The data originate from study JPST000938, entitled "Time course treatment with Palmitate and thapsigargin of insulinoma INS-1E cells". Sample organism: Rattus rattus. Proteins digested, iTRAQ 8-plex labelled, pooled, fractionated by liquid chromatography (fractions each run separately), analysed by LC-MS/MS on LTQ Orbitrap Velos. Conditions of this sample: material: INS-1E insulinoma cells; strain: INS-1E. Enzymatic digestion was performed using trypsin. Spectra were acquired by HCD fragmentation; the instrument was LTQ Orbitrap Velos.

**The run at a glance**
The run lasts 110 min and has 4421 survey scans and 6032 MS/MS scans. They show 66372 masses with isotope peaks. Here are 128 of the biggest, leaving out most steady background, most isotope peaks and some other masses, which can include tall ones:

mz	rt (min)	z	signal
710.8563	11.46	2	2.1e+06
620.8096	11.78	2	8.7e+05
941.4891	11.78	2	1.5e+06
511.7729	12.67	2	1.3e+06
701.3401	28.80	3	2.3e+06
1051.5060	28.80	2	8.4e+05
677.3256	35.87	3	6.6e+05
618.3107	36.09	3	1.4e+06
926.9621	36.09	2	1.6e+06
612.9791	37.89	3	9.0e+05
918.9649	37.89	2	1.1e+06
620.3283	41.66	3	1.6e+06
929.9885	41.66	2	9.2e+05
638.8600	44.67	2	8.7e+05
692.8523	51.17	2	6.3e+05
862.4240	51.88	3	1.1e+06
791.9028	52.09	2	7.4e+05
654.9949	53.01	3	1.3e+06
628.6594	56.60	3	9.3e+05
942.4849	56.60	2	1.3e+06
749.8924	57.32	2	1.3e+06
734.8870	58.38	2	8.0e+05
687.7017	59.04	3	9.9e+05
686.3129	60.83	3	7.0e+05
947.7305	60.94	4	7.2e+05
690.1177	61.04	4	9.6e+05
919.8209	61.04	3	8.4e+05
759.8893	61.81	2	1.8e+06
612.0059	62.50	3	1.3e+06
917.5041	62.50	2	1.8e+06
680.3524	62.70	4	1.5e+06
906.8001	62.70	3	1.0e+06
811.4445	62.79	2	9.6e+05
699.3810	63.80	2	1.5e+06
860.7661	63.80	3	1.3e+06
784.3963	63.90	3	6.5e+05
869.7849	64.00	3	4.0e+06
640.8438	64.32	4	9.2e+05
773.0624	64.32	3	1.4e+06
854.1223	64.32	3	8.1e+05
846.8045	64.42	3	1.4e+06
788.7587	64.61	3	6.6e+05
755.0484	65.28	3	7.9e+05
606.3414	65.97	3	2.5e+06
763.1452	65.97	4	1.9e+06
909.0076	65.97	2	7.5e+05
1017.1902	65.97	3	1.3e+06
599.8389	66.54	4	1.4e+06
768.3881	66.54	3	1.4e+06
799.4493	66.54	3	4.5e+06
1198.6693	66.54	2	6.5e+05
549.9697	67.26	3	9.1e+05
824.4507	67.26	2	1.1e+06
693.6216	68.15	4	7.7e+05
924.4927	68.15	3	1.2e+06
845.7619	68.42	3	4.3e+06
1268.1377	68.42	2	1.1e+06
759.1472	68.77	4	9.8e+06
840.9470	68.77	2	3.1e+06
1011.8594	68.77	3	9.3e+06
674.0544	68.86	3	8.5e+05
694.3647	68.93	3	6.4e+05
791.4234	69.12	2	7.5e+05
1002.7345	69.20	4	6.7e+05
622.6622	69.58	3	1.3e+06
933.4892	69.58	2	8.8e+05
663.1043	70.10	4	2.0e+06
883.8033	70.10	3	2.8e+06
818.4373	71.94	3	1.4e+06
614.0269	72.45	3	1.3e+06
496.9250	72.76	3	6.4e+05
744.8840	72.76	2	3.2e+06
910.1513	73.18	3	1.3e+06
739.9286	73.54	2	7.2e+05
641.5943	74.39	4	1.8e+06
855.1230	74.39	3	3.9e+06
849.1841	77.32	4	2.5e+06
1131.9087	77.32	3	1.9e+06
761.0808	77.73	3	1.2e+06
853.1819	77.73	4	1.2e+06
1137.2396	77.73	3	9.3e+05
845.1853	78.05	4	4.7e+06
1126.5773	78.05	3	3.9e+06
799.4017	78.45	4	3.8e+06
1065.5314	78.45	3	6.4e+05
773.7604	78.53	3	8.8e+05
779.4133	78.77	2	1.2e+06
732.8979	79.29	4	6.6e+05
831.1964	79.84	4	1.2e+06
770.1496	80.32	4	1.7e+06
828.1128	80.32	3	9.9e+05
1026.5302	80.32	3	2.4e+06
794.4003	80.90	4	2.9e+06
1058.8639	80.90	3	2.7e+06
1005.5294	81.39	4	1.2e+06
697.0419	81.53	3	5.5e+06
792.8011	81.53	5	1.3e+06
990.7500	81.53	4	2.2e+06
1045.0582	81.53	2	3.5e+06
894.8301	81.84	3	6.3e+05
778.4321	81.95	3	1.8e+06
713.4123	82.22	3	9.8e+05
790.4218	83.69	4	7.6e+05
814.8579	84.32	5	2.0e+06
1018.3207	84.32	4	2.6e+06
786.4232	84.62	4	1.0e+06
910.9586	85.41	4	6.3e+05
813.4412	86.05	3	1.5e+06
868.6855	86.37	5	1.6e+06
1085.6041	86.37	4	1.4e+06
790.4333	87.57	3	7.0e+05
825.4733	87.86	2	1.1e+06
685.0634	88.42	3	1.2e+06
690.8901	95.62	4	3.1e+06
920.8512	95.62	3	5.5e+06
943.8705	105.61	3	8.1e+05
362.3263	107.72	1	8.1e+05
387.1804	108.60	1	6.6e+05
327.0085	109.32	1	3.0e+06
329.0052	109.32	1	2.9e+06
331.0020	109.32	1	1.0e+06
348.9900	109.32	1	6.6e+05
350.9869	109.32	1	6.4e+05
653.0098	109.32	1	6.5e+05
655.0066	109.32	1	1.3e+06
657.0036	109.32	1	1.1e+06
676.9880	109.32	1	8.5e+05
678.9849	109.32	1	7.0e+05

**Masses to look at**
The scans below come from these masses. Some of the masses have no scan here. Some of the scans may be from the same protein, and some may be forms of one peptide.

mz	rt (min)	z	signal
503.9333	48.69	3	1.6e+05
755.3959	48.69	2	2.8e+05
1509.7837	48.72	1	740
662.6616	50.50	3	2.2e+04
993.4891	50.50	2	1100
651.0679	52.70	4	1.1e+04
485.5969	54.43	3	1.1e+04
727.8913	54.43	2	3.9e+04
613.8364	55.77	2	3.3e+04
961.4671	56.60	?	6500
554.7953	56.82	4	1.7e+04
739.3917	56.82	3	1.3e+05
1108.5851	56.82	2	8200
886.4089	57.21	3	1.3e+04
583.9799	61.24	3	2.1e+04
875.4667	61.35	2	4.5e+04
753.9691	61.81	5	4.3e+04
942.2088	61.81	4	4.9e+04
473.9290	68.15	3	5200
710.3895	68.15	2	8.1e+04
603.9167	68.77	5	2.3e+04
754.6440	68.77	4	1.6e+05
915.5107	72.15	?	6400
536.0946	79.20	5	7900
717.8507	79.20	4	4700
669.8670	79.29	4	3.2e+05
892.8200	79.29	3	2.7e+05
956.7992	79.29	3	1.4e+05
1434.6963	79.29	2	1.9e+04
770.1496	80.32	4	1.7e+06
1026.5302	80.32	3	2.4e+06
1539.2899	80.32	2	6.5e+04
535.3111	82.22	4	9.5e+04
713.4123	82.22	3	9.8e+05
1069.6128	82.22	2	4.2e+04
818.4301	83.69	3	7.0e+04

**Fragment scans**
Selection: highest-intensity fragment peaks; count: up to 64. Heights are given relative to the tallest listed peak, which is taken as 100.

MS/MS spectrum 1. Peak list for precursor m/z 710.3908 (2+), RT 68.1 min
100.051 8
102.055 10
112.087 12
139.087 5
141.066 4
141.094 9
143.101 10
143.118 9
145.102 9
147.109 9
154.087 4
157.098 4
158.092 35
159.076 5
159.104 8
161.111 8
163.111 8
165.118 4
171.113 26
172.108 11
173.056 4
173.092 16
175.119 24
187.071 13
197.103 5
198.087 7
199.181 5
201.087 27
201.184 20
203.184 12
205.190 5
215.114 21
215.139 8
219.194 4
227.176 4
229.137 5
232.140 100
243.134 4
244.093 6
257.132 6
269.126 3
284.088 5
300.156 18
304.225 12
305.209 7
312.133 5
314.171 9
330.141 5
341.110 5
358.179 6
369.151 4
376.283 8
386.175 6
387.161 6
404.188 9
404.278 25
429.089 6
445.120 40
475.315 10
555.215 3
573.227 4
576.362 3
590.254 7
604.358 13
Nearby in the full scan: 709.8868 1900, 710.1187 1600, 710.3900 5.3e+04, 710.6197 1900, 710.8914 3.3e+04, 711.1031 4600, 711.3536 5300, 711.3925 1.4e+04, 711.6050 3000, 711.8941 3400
Peptide: [iTRAQ8plex]-VAELLGEGDGR
Assignment confidence: near certain
Alternative assignments: none
From: Kinesin light chain 4 (Klc4, Q5PQM2, Rattus norvegicus)
Explained peaks: [(175.119, "y(1)"), (232.140, "y(2)"), (404.188, "y(4)"), (590.254, "y(6)"), (404.278, "b(1)"), (475.315, "b(2)"), (604.358, "b(3)"), (158.092, "y(1)-NH3"), (215.114, "y(2)-NH3"), (330.141, "y(3)-NH3"), (386.175, "y(4)-H2O"), (387.161, "y(4)-NH3"), (573.227, "y(6)-NH3"), (376.283, "a(1)"), (576.362, "a(3)"), (244.093, "int GEG"), (300.156, "int LGE"), (314.171, "int AEL"), (102.055, "imm(E)"), (112.087, "imm(R-NH3)"), (305.209, "cleaved tag")]

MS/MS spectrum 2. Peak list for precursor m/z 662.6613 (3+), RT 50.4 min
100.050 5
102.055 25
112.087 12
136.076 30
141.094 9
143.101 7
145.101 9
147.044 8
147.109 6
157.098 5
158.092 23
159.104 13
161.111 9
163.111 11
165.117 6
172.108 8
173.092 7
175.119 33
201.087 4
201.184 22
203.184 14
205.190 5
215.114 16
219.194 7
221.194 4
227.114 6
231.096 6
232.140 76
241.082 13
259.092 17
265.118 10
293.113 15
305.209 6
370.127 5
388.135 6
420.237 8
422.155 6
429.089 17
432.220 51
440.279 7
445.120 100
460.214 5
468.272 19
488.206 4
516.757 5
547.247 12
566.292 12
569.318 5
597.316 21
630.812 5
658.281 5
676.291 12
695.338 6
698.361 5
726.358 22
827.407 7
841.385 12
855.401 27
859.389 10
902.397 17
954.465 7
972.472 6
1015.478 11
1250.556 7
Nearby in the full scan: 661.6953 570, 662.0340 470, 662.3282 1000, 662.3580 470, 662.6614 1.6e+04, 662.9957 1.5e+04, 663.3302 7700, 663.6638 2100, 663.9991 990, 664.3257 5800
Peptide: [iTRAQ8plex]-YEEEVLSREDAEGR
Assignment confidence: near certain
Alternative assignments: none
From: Neurofilament light polypeptide (Nefl, P19527, Rattus norvegicus)
Explained peaks: [(175.119, "y(1)"), (232.140, "y(2)"), (432.220, "y(4)"), (547.247, "y(5)"), (676.291, "y(6)"), (460.214, "y(8)(2+)"), (516.757, "y(9)(2+)"), (566.292, "y(10)(2+)"), (630.812, "y(11)(2+)"), (695.338, "y(12)(2+)"), (468.272, "b(1)"), (597.316, "b(2)"), (726.358, "b(3)"), (855.401, "b(4)"), (954.465, "b(5)"), (158.092, "y(1)-NH3"), (215.114, "y(2)-NH3"), (265.118, "y(5)-H2O(2+)"), (658.281, "y(6)-H2O"), (902.397, "y(8)-NH3"), (1015.478, "y(9)-NH3"), (440.279, "a(1)"), (569.318, "a(2)"), (698.361, "a(3)"), (827.407, "a(4)"), (173.092, "int AE-CO"), (201.087, "int AE"), (231.096, "int EE-CO"), (241.082, "int EE-H2O"), (259.092, "int EE"), (370.127, "int EEE-H2O"), (388.135, "int EEE"), (488.206, "int SRED"), (102.055, "imm(E)"), (112.087, "imm(R-NH3)"), (136.076, "imm(Y)"), (305.209, "cleaved tag")]

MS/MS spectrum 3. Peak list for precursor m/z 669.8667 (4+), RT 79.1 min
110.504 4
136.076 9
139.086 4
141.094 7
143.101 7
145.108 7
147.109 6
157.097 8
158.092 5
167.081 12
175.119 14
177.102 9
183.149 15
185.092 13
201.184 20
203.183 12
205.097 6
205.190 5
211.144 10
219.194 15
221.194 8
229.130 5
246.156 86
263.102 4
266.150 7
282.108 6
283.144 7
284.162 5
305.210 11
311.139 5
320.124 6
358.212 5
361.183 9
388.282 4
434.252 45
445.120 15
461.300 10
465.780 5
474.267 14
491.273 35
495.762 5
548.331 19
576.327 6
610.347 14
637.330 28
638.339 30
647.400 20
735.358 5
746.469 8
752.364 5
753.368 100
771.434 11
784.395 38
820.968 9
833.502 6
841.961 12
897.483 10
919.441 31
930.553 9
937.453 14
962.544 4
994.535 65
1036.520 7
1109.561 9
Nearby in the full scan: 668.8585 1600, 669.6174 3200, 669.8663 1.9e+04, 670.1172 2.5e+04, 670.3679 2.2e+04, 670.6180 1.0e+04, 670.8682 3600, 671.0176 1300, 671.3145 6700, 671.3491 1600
Peptide: [iTRAQ8plex]-EGFDPSVVK[iTRAQ8plex]DPLFYLDAR
Assignment confidence: near certain
Alternative assignments: none
From: Arachidonate--CoA ligase (Slc27a4, A6JTS4, Rattus norvegicus)
Explained peaks: [(175.119, "y(1)"), (246.156, "y(2)"), (361.183, "y(3)"), (474.267, "y(4)"), (637.330, "y(5)"), (784.395, "y(6)"), (897.483, "y(7)"), (994.535, "y(8)"), (1109.561, "y(9)"), (771.434, "y(10)(2+)"), (820.968, "y(11)(2+)"), (962.544, "y(14)(2+)"), (434.252, "b(1)"), (491.273, "b(2)"), (638.339, "b(3)"), (753.368, "b(4)"), (937.453, "b(6)"), (1036.520, "b(7)"), (841.961, "b(10)(2+)"), (158.092, "y(1)-NH3"), (229.130, "y(2)-NH3"), (735.358, "b(4)-H2O"), (919.441, "b(6)-H2O"), (610.347, "a(3)"), (157.097, "int PS-CO"), (167.081, "int PS-H2O"), (177.102, "int GF-CO"), (183.149, "int PL-CO"), (185.092, "int PS"), (205.097, "int GF"), (211.144, "int PL"), (263.102, "int FD"), (266.150, "int PSV-H2O"), (283.144, "int FY-CO"), (284.162, "int PSV"), (311.139, "int FY"), (320.124, "int GFD"), (358.212, "int PLF"), (548.331, "int K[iTRAQ8plex]D"), (647.400, "int VK[iTRAQ8plex]D"), (746.469, "int VVK[iTRAQ8plex]D"), (930.553, "int PSVVK[iTRAQ8plex]D"), (136.076, "imm(Y)"), (305.210, "cleaved tag")]

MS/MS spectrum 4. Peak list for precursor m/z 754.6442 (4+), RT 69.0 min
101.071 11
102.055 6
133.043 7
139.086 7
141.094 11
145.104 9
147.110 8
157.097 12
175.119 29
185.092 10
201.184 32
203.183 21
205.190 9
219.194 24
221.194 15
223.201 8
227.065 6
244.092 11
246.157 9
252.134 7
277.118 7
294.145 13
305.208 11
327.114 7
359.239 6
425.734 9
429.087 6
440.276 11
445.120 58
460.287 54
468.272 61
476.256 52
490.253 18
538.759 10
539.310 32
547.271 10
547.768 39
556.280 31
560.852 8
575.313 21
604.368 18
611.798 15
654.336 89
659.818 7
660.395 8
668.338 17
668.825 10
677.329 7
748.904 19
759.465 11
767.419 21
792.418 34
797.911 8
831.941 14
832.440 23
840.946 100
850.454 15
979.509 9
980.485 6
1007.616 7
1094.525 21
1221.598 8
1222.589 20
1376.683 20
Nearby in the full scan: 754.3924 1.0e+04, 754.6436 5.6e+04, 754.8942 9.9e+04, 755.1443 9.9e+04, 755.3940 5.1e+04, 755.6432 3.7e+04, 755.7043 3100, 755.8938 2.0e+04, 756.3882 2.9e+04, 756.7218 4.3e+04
Peptide: [iTRAQ8plex]-YADLT[Dehydrated]EDQLPSC[Carbamidomethyl]ESLK[iTRAQ8plex]DTIAR
Assignment confidence: very likely
Alternative assignments: none
From: Phosphoglycerate mutase 1 (Pgam1, P25113, Rattus norvegicus)
Explained peaks: [(175.119, "y(1)"), (246.157, "y(2)"), (359.239, "y(3)"), (460.287, "y(4)"), (575.313, "y(5)"), (1007.616, "y(6)"), (560.852, "y(7)(2+)"), (604.368, "y(8)(2+)"), (748.904, "y(10)(2+)"), (792.418, "y(11)(2+)"), (840.946, "y(12)(2+)"), (468.272, "b(1)"), (539.310, "b(2)"), (654.336, "b(3)"), (767.419, "b(4)"), (850.454, "b(5)"), (979.509, "b(6)"), (1094.525, "b(7)"), (1222.589, "b(8)"), (831.941, "y(12)-H2O(2+)"), (832.440, "b(5)-H2O"), (1376.683, "b(19)-H2O(2+)"), (440.276, "a(1)"), (157.097, "int PS-CO"), (185.092, "int PS"), (244.092, "int DQ"), (101.071, "imm(Q)"), (102.055, "imm(E)"), (133.043, "imm(C(cam))"), (305.208, "cleaved tag")]

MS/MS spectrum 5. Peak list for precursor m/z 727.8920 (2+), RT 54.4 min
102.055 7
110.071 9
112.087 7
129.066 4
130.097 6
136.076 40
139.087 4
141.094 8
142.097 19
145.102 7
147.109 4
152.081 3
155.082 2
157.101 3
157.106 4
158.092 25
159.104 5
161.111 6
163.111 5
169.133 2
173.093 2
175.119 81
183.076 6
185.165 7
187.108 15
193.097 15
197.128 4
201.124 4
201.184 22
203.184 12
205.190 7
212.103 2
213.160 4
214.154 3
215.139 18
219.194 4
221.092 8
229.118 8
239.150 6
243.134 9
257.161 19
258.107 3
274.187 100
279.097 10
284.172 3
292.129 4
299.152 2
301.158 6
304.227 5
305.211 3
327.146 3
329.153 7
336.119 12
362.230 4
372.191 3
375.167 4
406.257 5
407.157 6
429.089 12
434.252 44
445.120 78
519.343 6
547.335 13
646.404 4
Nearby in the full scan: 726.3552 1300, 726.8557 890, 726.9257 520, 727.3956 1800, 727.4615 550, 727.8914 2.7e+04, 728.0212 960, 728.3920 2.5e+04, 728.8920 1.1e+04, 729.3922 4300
Peptide: [iTRAQ8plex]-ELVEAGYDVR
Assignment confidence: near certain
Alternative assignments: none
From: Palmitoyltransferase (Zdhhc13, Q2TGJ6, Rattus norvegicus)
Explained peaks: [(175.119, "y(1)"), (274.187, "y(2)"), (434.252, "b(1)"), (547.335, "b(2)"), (646.404, "b(3)"), (157.106, "y(1)-H2O"), (158.092, "y(1)-NH3"), (257.161, "y(2)-NH3"), (372.191, "y(3)-NH3"), (406.257, "a(1)"), (519.343, "a(2)"), (129.066, "int AG"), (185.165, "int LV-CO"), (193.097, "int GY-CO"), (201.124, "int VE-CO"), (213.160, "int LV"), (221.092, "int GY"), (229.118, "int VE"), (258.107, "int EAG"), (279.097, "int YD"), (292.129, "int AGY"), (336.119, "int GYD"), (407.157, "int AGYD"), (102.055, "imm(E)"), (112.087, "imm(R-NH3)"), (136.076, "imm(Y)"), (305.211, "cleaved tag")]

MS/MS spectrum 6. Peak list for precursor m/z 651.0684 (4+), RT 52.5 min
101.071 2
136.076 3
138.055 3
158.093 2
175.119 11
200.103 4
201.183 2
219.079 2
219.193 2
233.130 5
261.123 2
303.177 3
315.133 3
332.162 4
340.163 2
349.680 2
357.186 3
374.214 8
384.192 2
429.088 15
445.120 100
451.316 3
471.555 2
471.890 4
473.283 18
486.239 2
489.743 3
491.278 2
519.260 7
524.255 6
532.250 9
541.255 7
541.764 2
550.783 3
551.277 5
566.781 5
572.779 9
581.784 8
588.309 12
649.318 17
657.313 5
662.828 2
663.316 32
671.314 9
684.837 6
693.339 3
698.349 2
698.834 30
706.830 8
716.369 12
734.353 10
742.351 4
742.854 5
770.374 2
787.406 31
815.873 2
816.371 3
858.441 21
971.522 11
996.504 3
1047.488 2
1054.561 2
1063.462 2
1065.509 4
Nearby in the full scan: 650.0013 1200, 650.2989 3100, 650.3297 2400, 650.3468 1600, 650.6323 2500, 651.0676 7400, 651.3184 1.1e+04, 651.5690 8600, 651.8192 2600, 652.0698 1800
Peptide: [iTRAQ8plex]-ADRDESSP[Oxidation]YAAM[Oxidation]LAAQDVAQR
Assignment confidence: toss-up
Alternative assignments: none
From: Small ribosomal subunit protein uS11 (Rps14, P13471, Rattus norvegicus), if the peptide is right
Explained peaks: [(175.119, "y(1)"), (303.177, "y(2)"), (374.214, "y(3)"), (473.283, "y(4)"), (588.309, "y(5)"), (716.369, "y(6)"), (787.406, "y(7)"), (858.441, "y(8)"), (971.522, "y(9)"), (491.278, "b(2)"), (489.743, "b(6)(2+)"), (1065.509, "b(7)"), (671.314, "b(9)(2+)"), (706.830, "b(10)(2+)"), (742.351, "b(11)(2+)"), (815.873, "b(12)(2+)"), (158.093, "y(1)-NH3"), (357.186, "y(3)-NH3"), (349.680, "y(6)-H2O(2+)"), (770.374, "y(7)-NH3"), (1054.561, "y(10)-CH4SO"), (550.783, "y(10)-H2O(2+)"), (551.277, "y(10)-NH3(2+)"), (524.255, "b(7)-H2O(2+)"), (315.133, "int AQD"), (332.162, "int AM[Oxidation]L"), (101.071, "imm(Q)"), (136.076, "imm(Y)"), (742.854, "b(11)(2+) M+1"), (816.371, "b(12)(2+) M+1")]

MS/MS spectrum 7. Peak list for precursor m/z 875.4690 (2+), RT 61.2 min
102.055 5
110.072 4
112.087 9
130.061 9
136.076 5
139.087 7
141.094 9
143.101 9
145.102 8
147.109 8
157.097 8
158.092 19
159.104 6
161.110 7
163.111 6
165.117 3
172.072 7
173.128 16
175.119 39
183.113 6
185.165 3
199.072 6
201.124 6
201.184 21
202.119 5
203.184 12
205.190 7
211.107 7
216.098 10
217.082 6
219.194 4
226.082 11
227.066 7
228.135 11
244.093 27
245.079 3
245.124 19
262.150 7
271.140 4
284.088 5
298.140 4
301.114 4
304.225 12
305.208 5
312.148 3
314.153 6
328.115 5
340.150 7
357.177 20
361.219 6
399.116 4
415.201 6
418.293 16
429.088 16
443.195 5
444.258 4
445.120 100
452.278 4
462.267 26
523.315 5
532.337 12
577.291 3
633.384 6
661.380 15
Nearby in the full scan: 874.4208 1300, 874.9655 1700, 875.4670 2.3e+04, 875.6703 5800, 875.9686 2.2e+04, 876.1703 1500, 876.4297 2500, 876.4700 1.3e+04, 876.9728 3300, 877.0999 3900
Peptide: [iTRAQ8plex]-LNEIVGNEDTVSR
Assignment confidence: near certain
Alternative assignments: none
From: Replication factor C subunit 2 (Rfc2, Q641W4, Rattus norvegicus)
Explained peaks: [(175.119, "y(1)"), (262.150, "y(2)"), (361.219, "y(3)"), (462.267, "y(4)"), (577.291, "y(5)"), (418.293, "b(1)"), (532.337, "b(2)"), (661.380, "b(3)"), (158.092, "y(1)-NH3"), (245.124, "y(2)-NH3"), (444.258, "y(4)-H2O"), (633.384, "a(3)"), (271.140, "int VGN"), (301.114, "int GNE"), (357.177, "int NEI"), (102.055, "imm(E)"), (112.087, "imm(R-NH3)"), (305.208, "cleaved tag")]

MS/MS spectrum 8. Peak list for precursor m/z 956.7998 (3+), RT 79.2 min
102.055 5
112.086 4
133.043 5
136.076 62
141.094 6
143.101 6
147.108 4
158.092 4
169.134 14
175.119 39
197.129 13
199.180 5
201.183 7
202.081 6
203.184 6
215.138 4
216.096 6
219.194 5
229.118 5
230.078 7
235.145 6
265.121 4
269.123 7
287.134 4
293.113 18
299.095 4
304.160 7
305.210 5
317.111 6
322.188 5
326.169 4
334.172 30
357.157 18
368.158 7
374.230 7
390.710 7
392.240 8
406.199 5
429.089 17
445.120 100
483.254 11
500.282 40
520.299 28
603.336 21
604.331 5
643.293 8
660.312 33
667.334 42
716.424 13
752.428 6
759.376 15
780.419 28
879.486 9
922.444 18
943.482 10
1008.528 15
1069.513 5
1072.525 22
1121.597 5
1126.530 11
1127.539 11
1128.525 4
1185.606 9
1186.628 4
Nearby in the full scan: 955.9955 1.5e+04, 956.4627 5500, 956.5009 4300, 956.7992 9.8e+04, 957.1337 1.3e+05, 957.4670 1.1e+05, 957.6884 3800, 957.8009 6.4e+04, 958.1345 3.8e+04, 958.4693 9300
Peptide: [iTRAQ8plex]-SQM[Oxidation]IYEIIDNSQGFYVC[Carbamidomethyl]PVER
Assignment confidence: near certain
Alternative assignments: none
From: Phosphoserine aminotransferase (Psat1, A0A0G2KAC0, Rattus norvegicus)
Explained peaks: [(175.119, "y(1)"), (304.160, "y(2)"), (500.282, "y(4)"), (660.312, "y(5)"), (759.376, "y(6)"), (922.444, "y(7)"), (1069.513, "y(8)"), (1126.530, "y(9)"), (392.240, "b(1)"), (520.299, "b(2)"), (667.334, "b(3)"), (780.419, "b(4)"), (943.482, "b(5)"), (1072.525, "b(6)"), (1185.606, "b(7)"), (158.092, "y(1)-NH3"), (287.134, "y(2)-NH3"), (483.254, "y(4)-NH3"), (643.293, "y(5)-NH3"), (603.336, "b(3)-CH4SO"), (716.424, "b(4)-CH4SO"), (879.486, "b(5)-CH4SO"), (1008.528, "b(6)-CH4SO"), (1121.597, "b(7)-CH4SO"), (752.428, "a(4)"), (169.134, "int PV-CO"), (197.129, "int PV"), (202.081, "int NS"), (216.096, "int SQ"), (229.118, "int ID"), (230.078, "int DN"), (265.121, "int YE-CO"), (293.113, "int YE"), (299.095, "int DNS-H2O"), (317.111, "int DNS"), (326.169, "int PVE"), (357.157, "int VC[Carbamidomethyl]P"), (368.158, "int GFY"), (406.199, "int IYE"), (102.055, "imm(E)"), (112.086, "imm(R-NH3)"), (133.043, "imm(C(cam))"), (136.076, "imm(Y)"), (305.210, "cleaved tag"), (604.331, "b(3)-CH4SO M+1"), (1127.539, "y(9) M+1"), (1128.525, "y(9) M+2"), (1186.628, "b(7) M+1")]

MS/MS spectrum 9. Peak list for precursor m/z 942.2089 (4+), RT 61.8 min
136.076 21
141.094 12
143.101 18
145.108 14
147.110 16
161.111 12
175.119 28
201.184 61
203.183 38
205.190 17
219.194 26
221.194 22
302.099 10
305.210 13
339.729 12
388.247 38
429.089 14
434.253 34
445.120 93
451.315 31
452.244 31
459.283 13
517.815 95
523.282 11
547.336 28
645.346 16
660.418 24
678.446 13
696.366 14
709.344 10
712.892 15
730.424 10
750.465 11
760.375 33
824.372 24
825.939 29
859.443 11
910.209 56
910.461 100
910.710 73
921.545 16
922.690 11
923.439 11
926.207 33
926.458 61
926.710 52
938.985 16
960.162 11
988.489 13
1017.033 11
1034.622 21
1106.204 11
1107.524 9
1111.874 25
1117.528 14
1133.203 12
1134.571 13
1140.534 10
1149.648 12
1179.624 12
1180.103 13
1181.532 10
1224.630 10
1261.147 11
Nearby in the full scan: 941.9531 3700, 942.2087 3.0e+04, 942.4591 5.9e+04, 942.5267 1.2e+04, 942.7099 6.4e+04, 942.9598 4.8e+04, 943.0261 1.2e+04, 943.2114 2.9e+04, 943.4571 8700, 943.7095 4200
Peptide: [iTRAQ8plex]-M[Oxidation]AADDVEEYM[Oxidation]IERPEPEFQDLNEK[iTRAQ8plex]AR
Assignment confidence: near certain
Alternative assignments: none
From: Programmed cell death protein 10 (Pdcd10, Q6NX65, Rattus norvegicus)
Explained peaks: [(175.119, "y(1)"), (678.446, "y(3)"), (339.729, "y(3)(2+)"), (921.545, "y(5)"), (1034.622, "y(6)"), (517.815, "y(6)(2+)"), (1149.648, "y(7)"), (712.892, "y(9)(2+)"), (825.939, "y(11)(2+)"), (938.985, "y(13)(2+)"), (1017.033, "y(14)(2+)"), (452.244, "b(1)"), (523.282, "b(2)"), (709.344, "b(4)"), (824.372, "b(5)"), (923.439, "b(6)"), (1181.532, "b(8)"), (459.283, "b(2)-CH4SO"), (645.346, "b(4)-CH4SO"), (760.375, "b(5)-CH4SO"), (859.443, "b(6)-CH4SO"), (988.489, "b(7)-CH4SO"), (1117.528, "b(8)-CH4SO"), (926.207, "precursor-CH4SO(4+)"), (302.099, "int ADD"), (136.076, "imm(Y)"), (305.210, "cleaved tag"), (926.458, "precursor-CH4SO(4+) M+1"), (926.710, "precursor-CH4SO(4+) M+2")]

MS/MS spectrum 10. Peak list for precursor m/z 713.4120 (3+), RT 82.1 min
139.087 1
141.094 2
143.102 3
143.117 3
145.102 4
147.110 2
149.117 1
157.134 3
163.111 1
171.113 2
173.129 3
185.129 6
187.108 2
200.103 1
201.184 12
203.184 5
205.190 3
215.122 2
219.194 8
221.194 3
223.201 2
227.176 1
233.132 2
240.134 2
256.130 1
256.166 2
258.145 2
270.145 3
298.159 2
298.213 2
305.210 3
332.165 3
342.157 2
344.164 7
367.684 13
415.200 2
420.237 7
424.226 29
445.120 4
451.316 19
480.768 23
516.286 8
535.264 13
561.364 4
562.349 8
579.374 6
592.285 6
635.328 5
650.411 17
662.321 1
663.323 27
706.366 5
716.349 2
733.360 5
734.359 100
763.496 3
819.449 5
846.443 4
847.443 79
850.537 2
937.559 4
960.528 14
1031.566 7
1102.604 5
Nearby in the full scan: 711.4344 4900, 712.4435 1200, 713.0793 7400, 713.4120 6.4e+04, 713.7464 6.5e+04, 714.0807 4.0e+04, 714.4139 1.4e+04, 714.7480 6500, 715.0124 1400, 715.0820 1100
Peptide: [iTRAQ8plex]-DDGAAILAAVSSIAQK[iTRAQ8plex]
Assignment confidence: near certain
Alternative assignments: none
From: NADH-ubiquinone oxidoreductase 75 kDa subunit, mitochondrial (Ndufs1, Q66HF1, Rattus norvegicus)
Explained peaks: [(451.316, "y(1)"), (579.374, "y(2)"), (650.411, "y(3)"), (763.496, "y(4)"), (937.559, "y(6)"), (420.237, "b(1)"), (535.264, "b(2)"), (592.285, "b(3)"), (663.323, "b(4)"), (734.359, "b(5)"), (847.443, "b(6)"), (960.528, "b(7)"), (1031.566, "b(8)"), (1102.604, "b(9)"), (561.364, "y(2)-H2O"), (562.349, "y(2)-NH3"), (716.349, "b(5)-H2O"), (635.328, "a(4)"), (706.366, "a(5)"), (819.449, "a(6)"), (143.117, "int AV-CO"), (157.134, "int AI-CO"), (171.113, "int AV"), (185.129, "int AI"), (187.108, "int VS"), (200.103, "int AQ"), (227.176, "int IL"), (240.134, "int AVS-H2O"), (256.166, "int AAI"), (258.145, "int AVS"), (298.213, "int AIL"), (305.210, "cleaved tag")]

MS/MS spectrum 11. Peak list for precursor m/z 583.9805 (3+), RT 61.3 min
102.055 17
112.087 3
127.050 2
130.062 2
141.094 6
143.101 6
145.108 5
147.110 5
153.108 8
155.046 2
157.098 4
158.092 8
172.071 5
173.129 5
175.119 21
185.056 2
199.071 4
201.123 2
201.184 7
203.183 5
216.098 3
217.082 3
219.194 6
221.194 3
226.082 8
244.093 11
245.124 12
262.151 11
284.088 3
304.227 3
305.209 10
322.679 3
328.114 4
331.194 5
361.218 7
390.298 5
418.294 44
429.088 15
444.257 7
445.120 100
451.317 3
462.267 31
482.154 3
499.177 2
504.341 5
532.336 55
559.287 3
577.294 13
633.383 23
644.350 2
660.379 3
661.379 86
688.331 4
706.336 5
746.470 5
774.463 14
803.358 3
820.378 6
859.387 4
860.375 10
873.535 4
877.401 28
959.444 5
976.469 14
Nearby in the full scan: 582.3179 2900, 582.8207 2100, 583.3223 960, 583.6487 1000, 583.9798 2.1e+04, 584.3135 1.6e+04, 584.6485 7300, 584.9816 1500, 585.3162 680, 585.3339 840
Same neutral mass as scan 7, in a different charge state and at about the same time. Recurring here: scan 7's b(1), b(2), b(3), y(1), y(2), y(3), y(4) and y(5).
Peptide: [iTRAQ8plex]-LNEIVGNEDTVSR
Assignment confidence: near certain
Alternative assignments: none
From: Replication factor C subunit 2 (Rfc2, Q641W4, Rattus norvegicus)
Explained peaks: [(175.119, "y(1)"), (262.151, "y(2)"), (361.218, "y(3)"), (462.267, "y(4)"), (577.294, "y(5)"), (706.336, "y(6)"), (820.378, "y(7)"), (877.401, "y(8)"), (976.469, "y(9)"), (418.294, "b(1)"), (532.336, "b(2)"), (661.379, "b(3)"), (774.463, "b(4)"), (873.535, "b(5)"), (158.092, "y(1)-NH3"), (245.124, "y(2)-NH3"), (444.257, "y(4)-H2O"), (559.287, "y(5)-H2O"), (688.331, "y(6)-H2O"), (803.358, "y(7)-NH3"), (859.387, "y(8)-H2O"), (860.375, "y(8)-NH3"), (959.444, "y(9)-NH3"), (644.350, "b(3)-NH3"), (390.298, "a(1)"), (504.341, "a(2)"), (633.383, "a(3)"), (746.470, "a(4)"), (157.098, "int VG"), (172.071, "int GN"), (173.129, "int TV-CO"), (199.071, "int DT-H2O"), (201.123, "int TV"), (216.098, "int NE-CO"), (217.082, "int DT"), (226.082, "int NE-H2O"), (244.093, "int NE"), (102.055, "imm(E)"), (112.087, "imm(R-NH3)"), (305.209, "cleaved tag")]

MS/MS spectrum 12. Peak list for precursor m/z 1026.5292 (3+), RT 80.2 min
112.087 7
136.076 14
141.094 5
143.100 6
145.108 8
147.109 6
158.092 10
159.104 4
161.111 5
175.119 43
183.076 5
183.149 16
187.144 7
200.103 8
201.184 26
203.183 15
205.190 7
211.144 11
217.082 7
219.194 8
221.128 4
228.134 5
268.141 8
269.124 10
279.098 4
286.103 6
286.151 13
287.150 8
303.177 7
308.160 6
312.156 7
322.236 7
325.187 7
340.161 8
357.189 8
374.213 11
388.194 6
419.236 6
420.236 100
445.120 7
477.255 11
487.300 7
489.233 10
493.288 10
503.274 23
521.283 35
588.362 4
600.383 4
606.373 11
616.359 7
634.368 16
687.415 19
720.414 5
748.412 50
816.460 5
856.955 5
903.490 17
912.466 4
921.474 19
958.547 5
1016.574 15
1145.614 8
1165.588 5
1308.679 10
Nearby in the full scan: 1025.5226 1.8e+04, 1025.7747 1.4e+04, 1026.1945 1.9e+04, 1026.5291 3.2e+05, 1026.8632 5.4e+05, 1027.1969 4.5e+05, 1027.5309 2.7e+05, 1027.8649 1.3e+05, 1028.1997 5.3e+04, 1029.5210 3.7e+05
Peptide: [iTRAQ8plex]-DTINPLYDETFRYEISESLLAQR
Assignment confidence: near certain
Alternative assignments: none
From: Synaptotagmin-like protein 4 (Sytl4, Q8VHQ7, Rattus norvegicus)
Explained peaks: [(175.119, "y(1)"), (303.177, "y(2)"), (374.213, "y(3)"), (487.300, "y(4)"), (600.383, "y(5)"), (687.415, "y(6)"), (816.460, "y(7)"), (903.490, "y(8)"), (1016.574, "y(9)"), (1145.614, "y(10)"), (1308.679, "y(11)"), (856.955, "y(14)(2+)"), (921.474, "y(15)(2+)"), (1165.588, "y(19)(2+)"), (420.236, "b(1)"), (521.283, "b(2)"), (634.368, "b(3)"), (748.412, "b(4)"), (958.547, "b(6)"), (158.092, "y(1)-NH3"), (286.151, "y(2)-NH3"), (357.189, "y(3)-NH3"), (912.466, "y(15)-H2O(2+)"), (503.274, "b(2)-H2O"), (616.359, "b(3)-H2O"), (493.288, "a(2)"), (606.373, "a(3)"), (720.414, "a(4)"), (183.149, "int PL-CO"), (200.103, "int AQ"), (211.144, "int PL"), (217.082, "int SE"), (228.134, "int IN"), (279.098, "int YD"), (325.187, "int INP"), (489.233, "int PLYD"), (112.087, "imm(R-NH3)"), (136.076, "imm(Y)")]

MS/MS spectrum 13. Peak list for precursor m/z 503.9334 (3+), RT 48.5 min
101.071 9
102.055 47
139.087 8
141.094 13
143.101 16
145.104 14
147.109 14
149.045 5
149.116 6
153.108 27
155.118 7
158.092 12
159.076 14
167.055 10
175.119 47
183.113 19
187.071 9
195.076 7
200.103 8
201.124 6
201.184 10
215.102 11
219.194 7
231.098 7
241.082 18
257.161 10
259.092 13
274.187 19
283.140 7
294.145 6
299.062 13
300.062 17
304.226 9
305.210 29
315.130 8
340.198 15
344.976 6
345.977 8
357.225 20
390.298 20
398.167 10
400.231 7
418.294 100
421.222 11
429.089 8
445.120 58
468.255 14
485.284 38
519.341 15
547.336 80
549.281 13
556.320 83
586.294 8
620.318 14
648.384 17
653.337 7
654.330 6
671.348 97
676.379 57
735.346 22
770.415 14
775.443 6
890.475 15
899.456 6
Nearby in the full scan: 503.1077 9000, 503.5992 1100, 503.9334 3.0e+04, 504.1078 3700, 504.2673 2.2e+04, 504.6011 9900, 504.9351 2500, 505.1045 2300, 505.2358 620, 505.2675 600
Peptide: [iTRAQ8plex]-IEEVDAQM[Oxidation]VR
Assignment confidence: near certain
Alternative assignments: none
From: Cytochrome b-c1 complex subunit 1, mitochondrial (Uqcrc1, Q68FY0, Rattus norvegicus)
Explained peaks: [(175.119, "y(1)"), (274.187, "y(2)"), (421.222, "y(3)"), (549.281, "y(4)"), (620.318, "y(5)"), (735.346, "y(6)"), (418.294, "b(1)"), (547.336, "b(2)"), (676.379, "b(3)"), (775.443, "b(4)"), (890.475, "b(5)"), (158.092, "y(1)-NH3"), (257.161, "y(2)-NH3"), (357.225, "y(3)-CH4SO"), (485.284, "y(4)-CH4SO"), (556.320, "y(5)-CH4SO"), (671.348, "y(6)-CH4SO"), (770.415, "y(7)-CH4SO"), (899.456, "y(8)-CH4SO"), (390.298, "a(1)"), (519.341, "a(2)"), (648.384, "a(3)"), (315.130, "int DAQ"), (101.071, "imm(Q)"), (102.055, "imm(E)"), (305.210, "cleaved tag")]

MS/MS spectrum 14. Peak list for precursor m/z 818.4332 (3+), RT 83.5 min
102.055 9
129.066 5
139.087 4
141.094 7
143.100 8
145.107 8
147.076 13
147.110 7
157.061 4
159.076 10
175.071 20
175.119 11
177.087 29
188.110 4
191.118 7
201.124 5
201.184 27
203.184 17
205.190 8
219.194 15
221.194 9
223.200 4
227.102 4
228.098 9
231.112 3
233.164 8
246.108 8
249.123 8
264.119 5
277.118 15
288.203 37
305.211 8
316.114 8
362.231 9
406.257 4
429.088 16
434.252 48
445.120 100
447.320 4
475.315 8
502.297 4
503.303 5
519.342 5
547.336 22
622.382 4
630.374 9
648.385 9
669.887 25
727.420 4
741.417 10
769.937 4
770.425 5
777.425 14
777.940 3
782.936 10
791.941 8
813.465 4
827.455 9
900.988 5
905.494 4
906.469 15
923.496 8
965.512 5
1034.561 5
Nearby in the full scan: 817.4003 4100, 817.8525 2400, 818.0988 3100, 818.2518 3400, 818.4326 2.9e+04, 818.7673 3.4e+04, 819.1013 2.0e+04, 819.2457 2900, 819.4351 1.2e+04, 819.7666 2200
Peptide: none found

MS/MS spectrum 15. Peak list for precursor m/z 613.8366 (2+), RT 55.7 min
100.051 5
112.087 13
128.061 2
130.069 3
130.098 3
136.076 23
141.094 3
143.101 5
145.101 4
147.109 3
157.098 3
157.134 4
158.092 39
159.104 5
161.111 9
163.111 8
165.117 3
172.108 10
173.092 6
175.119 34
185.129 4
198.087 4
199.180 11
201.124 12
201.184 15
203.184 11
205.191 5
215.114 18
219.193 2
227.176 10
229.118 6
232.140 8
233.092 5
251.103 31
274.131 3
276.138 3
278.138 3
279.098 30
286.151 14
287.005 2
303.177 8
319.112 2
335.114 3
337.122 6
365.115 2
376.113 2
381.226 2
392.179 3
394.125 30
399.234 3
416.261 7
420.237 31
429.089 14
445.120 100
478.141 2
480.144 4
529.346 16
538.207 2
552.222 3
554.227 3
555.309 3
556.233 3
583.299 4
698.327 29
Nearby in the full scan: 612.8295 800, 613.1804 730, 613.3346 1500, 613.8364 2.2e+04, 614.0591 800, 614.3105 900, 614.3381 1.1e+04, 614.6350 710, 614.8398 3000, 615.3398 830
Peptide: [iTRAQ8plex]-DYDILAGR
Assignment confidence: near certain
Alternative assignments: none
From: Teneurin transmembrane protein 3 (Tenm3, A0ABK0M886, Rattus norvegicus)
Explained peaks: [(175.119, "y(1)"), (232.140, "y(2)"), (303.177, "y(3)"), (416.261, "y(4)"), (529.346, "y(5)"), (420.237, "b(1)"), (583.299, "b(2)"), (698.327, "b(3)"), (158.092, "y(1)-NH3"), (215.114, "y(2)-NH3"), (286.151, "y(3)-NH3"), (399.234, "y(4)-NH3"), (555.309, "a(2)"), (392.179, "int YDI"), (112.087, "imm(R-NH3)"), (136.076, "imm(Y)")]

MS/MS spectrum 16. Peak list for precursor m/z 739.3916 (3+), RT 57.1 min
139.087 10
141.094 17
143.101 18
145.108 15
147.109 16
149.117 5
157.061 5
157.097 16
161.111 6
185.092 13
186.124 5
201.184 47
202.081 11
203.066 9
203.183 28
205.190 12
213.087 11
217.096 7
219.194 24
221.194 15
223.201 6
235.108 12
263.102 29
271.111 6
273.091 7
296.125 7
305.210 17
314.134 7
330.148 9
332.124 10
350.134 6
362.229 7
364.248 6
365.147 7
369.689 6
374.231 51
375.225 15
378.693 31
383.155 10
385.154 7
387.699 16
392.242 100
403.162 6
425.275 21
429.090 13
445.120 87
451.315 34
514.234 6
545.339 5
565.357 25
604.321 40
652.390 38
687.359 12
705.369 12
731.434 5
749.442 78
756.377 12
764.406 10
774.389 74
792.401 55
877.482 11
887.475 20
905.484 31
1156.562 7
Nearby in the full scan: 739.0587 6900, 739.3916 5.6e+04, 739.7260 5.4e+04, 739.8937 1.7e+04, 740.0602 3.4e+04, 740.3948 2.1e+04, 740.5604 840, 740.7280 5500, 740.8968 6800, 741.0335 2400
Peptide: [iTRAQ8plex]-SPDTSIFDSNVPSNK[iTRAQ8plex]
Assignment confidence: near certain
Alternative assignments: none
From: Zinc finger CCCH domain-containing protein 14 (Zc3h14, Q7TMD5, Rattus norvegicus)
Explained peaks: [(451.315, "y(1)"), (565.357, "y(2)"), (652.390, "y(3)"), (749.442, "y(4)"), (375.225, "y(4)(2+)"), (392.242, "b(1)"), (604.321, "b(3)"), (705.369, "b(4)"), (792.401, "b(5)"), (905.484, "b(6)"), (731.434, "y(4)-H2O"), (687.359, "b(4)-H2O"), (774.389, "b(5)-H2O"), (887.475, "b(6)-H2O"), (364.248, "a(1)"), (764.406, "a(5)"), (877.482, "a(6)"), (157.097, "int PS-CO"), (185.092, "int PS"), (202.081, "int SN"), (203.066, "int DS"), (213.087, "int PD"), (235.108, "int FD-CO"), (263.102, "int FD"), (296.125, "int PDT-H2O"), (314.134, "int PDT"), (332.124, "int FDS-H2O"), (350.134, "int FDS"), (305.210, "cleaved tag")]

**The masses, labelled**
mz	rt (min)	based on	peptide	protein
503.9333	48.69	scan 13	[iTRAQ8plex]-IEEVDAQM[Oxidation]VR	Uqcrc1
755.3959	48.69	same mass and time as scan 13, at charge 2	[iTRAQ8plex]-IEEVDAQM[Oxidation]VR	Uqcrc1
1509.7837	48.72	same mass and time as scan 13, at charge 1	[iTRAQ8plex]-IEEVDAQM[Oxidation]VR	Uqcrc1
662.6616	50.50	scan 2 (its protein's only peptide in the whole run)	[iTRAQ8plex]-YEEEVLSREDAEGR	Nefl (rests on one peptide)
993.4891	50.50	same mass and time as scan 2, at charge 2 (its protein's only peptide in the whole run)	[iTRAQ8plex]-YEEEVLSREDAEGR	Nefl (rests on one peptide)
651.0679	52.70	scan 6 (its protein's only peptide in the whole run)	[iTRAQ8plex]-ADRDESSP[Oxidation]YAAM[Oxidation]LAAQDVAQR (uncertain)	Rps14, if the peptide is right (rests on one peptide)
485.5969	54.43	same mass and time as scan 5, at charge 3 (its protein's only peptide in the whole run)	[iTRAQ8plex]-ELVEAGYDVR	Zdhhc13 (rests on one peptide)
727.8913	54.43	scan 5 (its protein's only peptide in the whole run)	[iTRAQ8plex]-ELVEAGYDVR	Zdhhc13 (rests on one peptide)
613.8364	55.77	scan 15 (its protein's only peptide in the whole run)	[iTRAQ8plex]-DYDILAGR	Tenm3 (rests on one peptide)
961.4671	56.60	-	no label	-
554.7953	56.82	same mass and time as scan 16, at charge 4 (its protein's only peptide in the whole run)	[iTRAQ8plex]-SPDTSIFDSNVPSNK[iTRAQ8plex]	Zc3h14 (rests on one peptide)
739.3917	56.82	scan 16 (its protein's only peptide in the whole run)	[iTRAQ8plex]-SPDTSIFDSNVPSNK[iTRAQ8plex]	Zc3h14 (rests on one peptide)
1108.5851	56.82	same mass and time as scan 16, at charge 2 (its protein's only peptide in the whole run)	[iTRAQ8plex]-SPDTSIFDSNVPSNK[iTRAQ8plex]	Zc3h14 (rests on one peptide)
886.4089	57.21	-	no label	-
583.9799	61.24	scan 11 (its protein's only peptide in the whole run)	[iTRAQ8plex]-LNEIVGNEDTVSR	Rfc2 (rests on one peptide)
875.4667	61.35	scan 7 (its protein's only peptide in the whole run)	[iTRAQ8plex]-LNEIVGNEDTVSR	Rfc2 (rests on one peptide)
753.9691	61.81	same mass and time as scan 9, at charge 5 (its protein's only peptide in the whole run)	[iTRAQ8plex]-M[Oxidation]AADDVEEYM[Oxidation]IERPEPEFQDLNEK[iTRAQ8plex]AR	Pdcd10 (rests on one peptide)
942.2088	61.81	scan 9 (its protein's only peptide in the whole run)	[iTRAQ8plex]-M[Oxidation]AADDVEEYM[Oxidation]IERPEPEFQDLNEK[iTRAQ8plex]AR	Pdcd10 (rests on one peptide)
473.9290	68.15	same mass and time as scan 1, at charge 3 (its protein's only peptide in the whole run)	[iTRAQ8plex]-VAELLGEGDGR	Klc4 (rests on one peptide)
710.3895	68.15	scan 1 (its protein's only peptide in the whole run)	[iTRAQ8plex]-VAELLGEGDGR	Klc4 (rests on one peptide)
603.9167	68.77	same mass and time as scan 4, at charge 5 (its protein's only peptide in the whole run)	[iTRAQ8plex]-YADLT[Dehydrated]EDQLPSC[Carbamidomethyl]ESLK[iTRAQ8plex]DTIAR	Pgam1 (rests on one peptide)
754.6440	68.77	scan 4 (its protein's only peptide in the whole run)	[iTRAQ8plex]-YADLT[Dehydrated]EDQLPSC[Carbamidomethyl]ESLK[iTRAQ8plex]DTIAR	Pgam1 (rests on one peptide)
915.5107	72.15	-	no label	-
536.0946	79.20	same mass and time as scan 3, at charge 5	[iTRAQ8plex]-EGFDPSVVK[iTRAQ8plex]DPLFYLDAR	Slc27a4
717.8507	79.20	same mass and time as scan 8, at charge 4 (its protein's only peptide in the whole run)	[iTRAQ8plex]-SQM[Oxidation]IYEIIDNSQGFYVC[Carbamidomethyl]PVER	Psat1 (rests on one peptide)
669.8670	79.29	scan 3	[iTRAQ8plex]-EGFDPSVVK[iTRAQ8plex]DPLFYLDAR	Slc27a4
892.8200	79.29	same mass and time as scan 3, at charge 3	[iTRAQ8plex]-EGFDPSVVK[iTRAQ8plex]DPLFYLDAR	Slc27a4
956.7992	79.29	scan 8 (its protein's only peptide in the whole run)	[iTRAQ8plex]-SQM[Oxidation]IYEIIDNSQGFYVC[Carbamidomethyl]PVER	Psat1 (rests on one peptide)
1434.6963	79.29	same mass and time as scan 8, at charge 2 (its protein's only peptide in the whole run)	[iTRAQ8plex]-SQM[Oxidation]IYEIIDNSQGFYVC[Carbamidomethyl]PVER	Psat1 (rests on one peptide)
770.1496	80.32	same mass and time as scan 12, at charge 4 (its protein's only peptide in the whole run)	[iTRAQ8plex]-DTINPLYDETFRYEISESLLAQR	Sytl4 (rests on one peptide)
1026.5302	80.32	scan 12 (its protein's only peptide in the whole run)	[iTRAQ8plex]-DTINPLYDETFRYEISESLLAQR	Sytl4 (rests on one peptide)
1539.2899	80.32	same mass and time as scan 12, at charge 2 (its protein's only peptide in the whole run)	[iTRAQ8plex]-DTINPLYDETFRYEISESLLAQR	Sytl4 (rests on one peptide)
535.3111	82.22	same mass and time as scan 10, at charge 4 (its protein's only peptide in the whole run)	[iTRAQ8plex]-DDGAAILAAVSSIAQK[iTRAQ8plex]	Ndufs1 (rests on one peptide)
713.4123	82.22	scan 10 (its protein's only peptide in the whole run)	[iTRAQ8plex]-DDGAAILAAVSSIAQK[iTRAQ8plex]	Ndufs1 (rests on one peptide)
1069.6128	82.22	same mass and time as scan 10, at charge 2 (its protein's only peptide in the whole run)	[iTRAQ8plex]-DDGAAILAAVSSIAQK[iTRAQ8plex]	Ndufs1 (rests on one peptide)
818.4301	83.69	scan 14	no label	-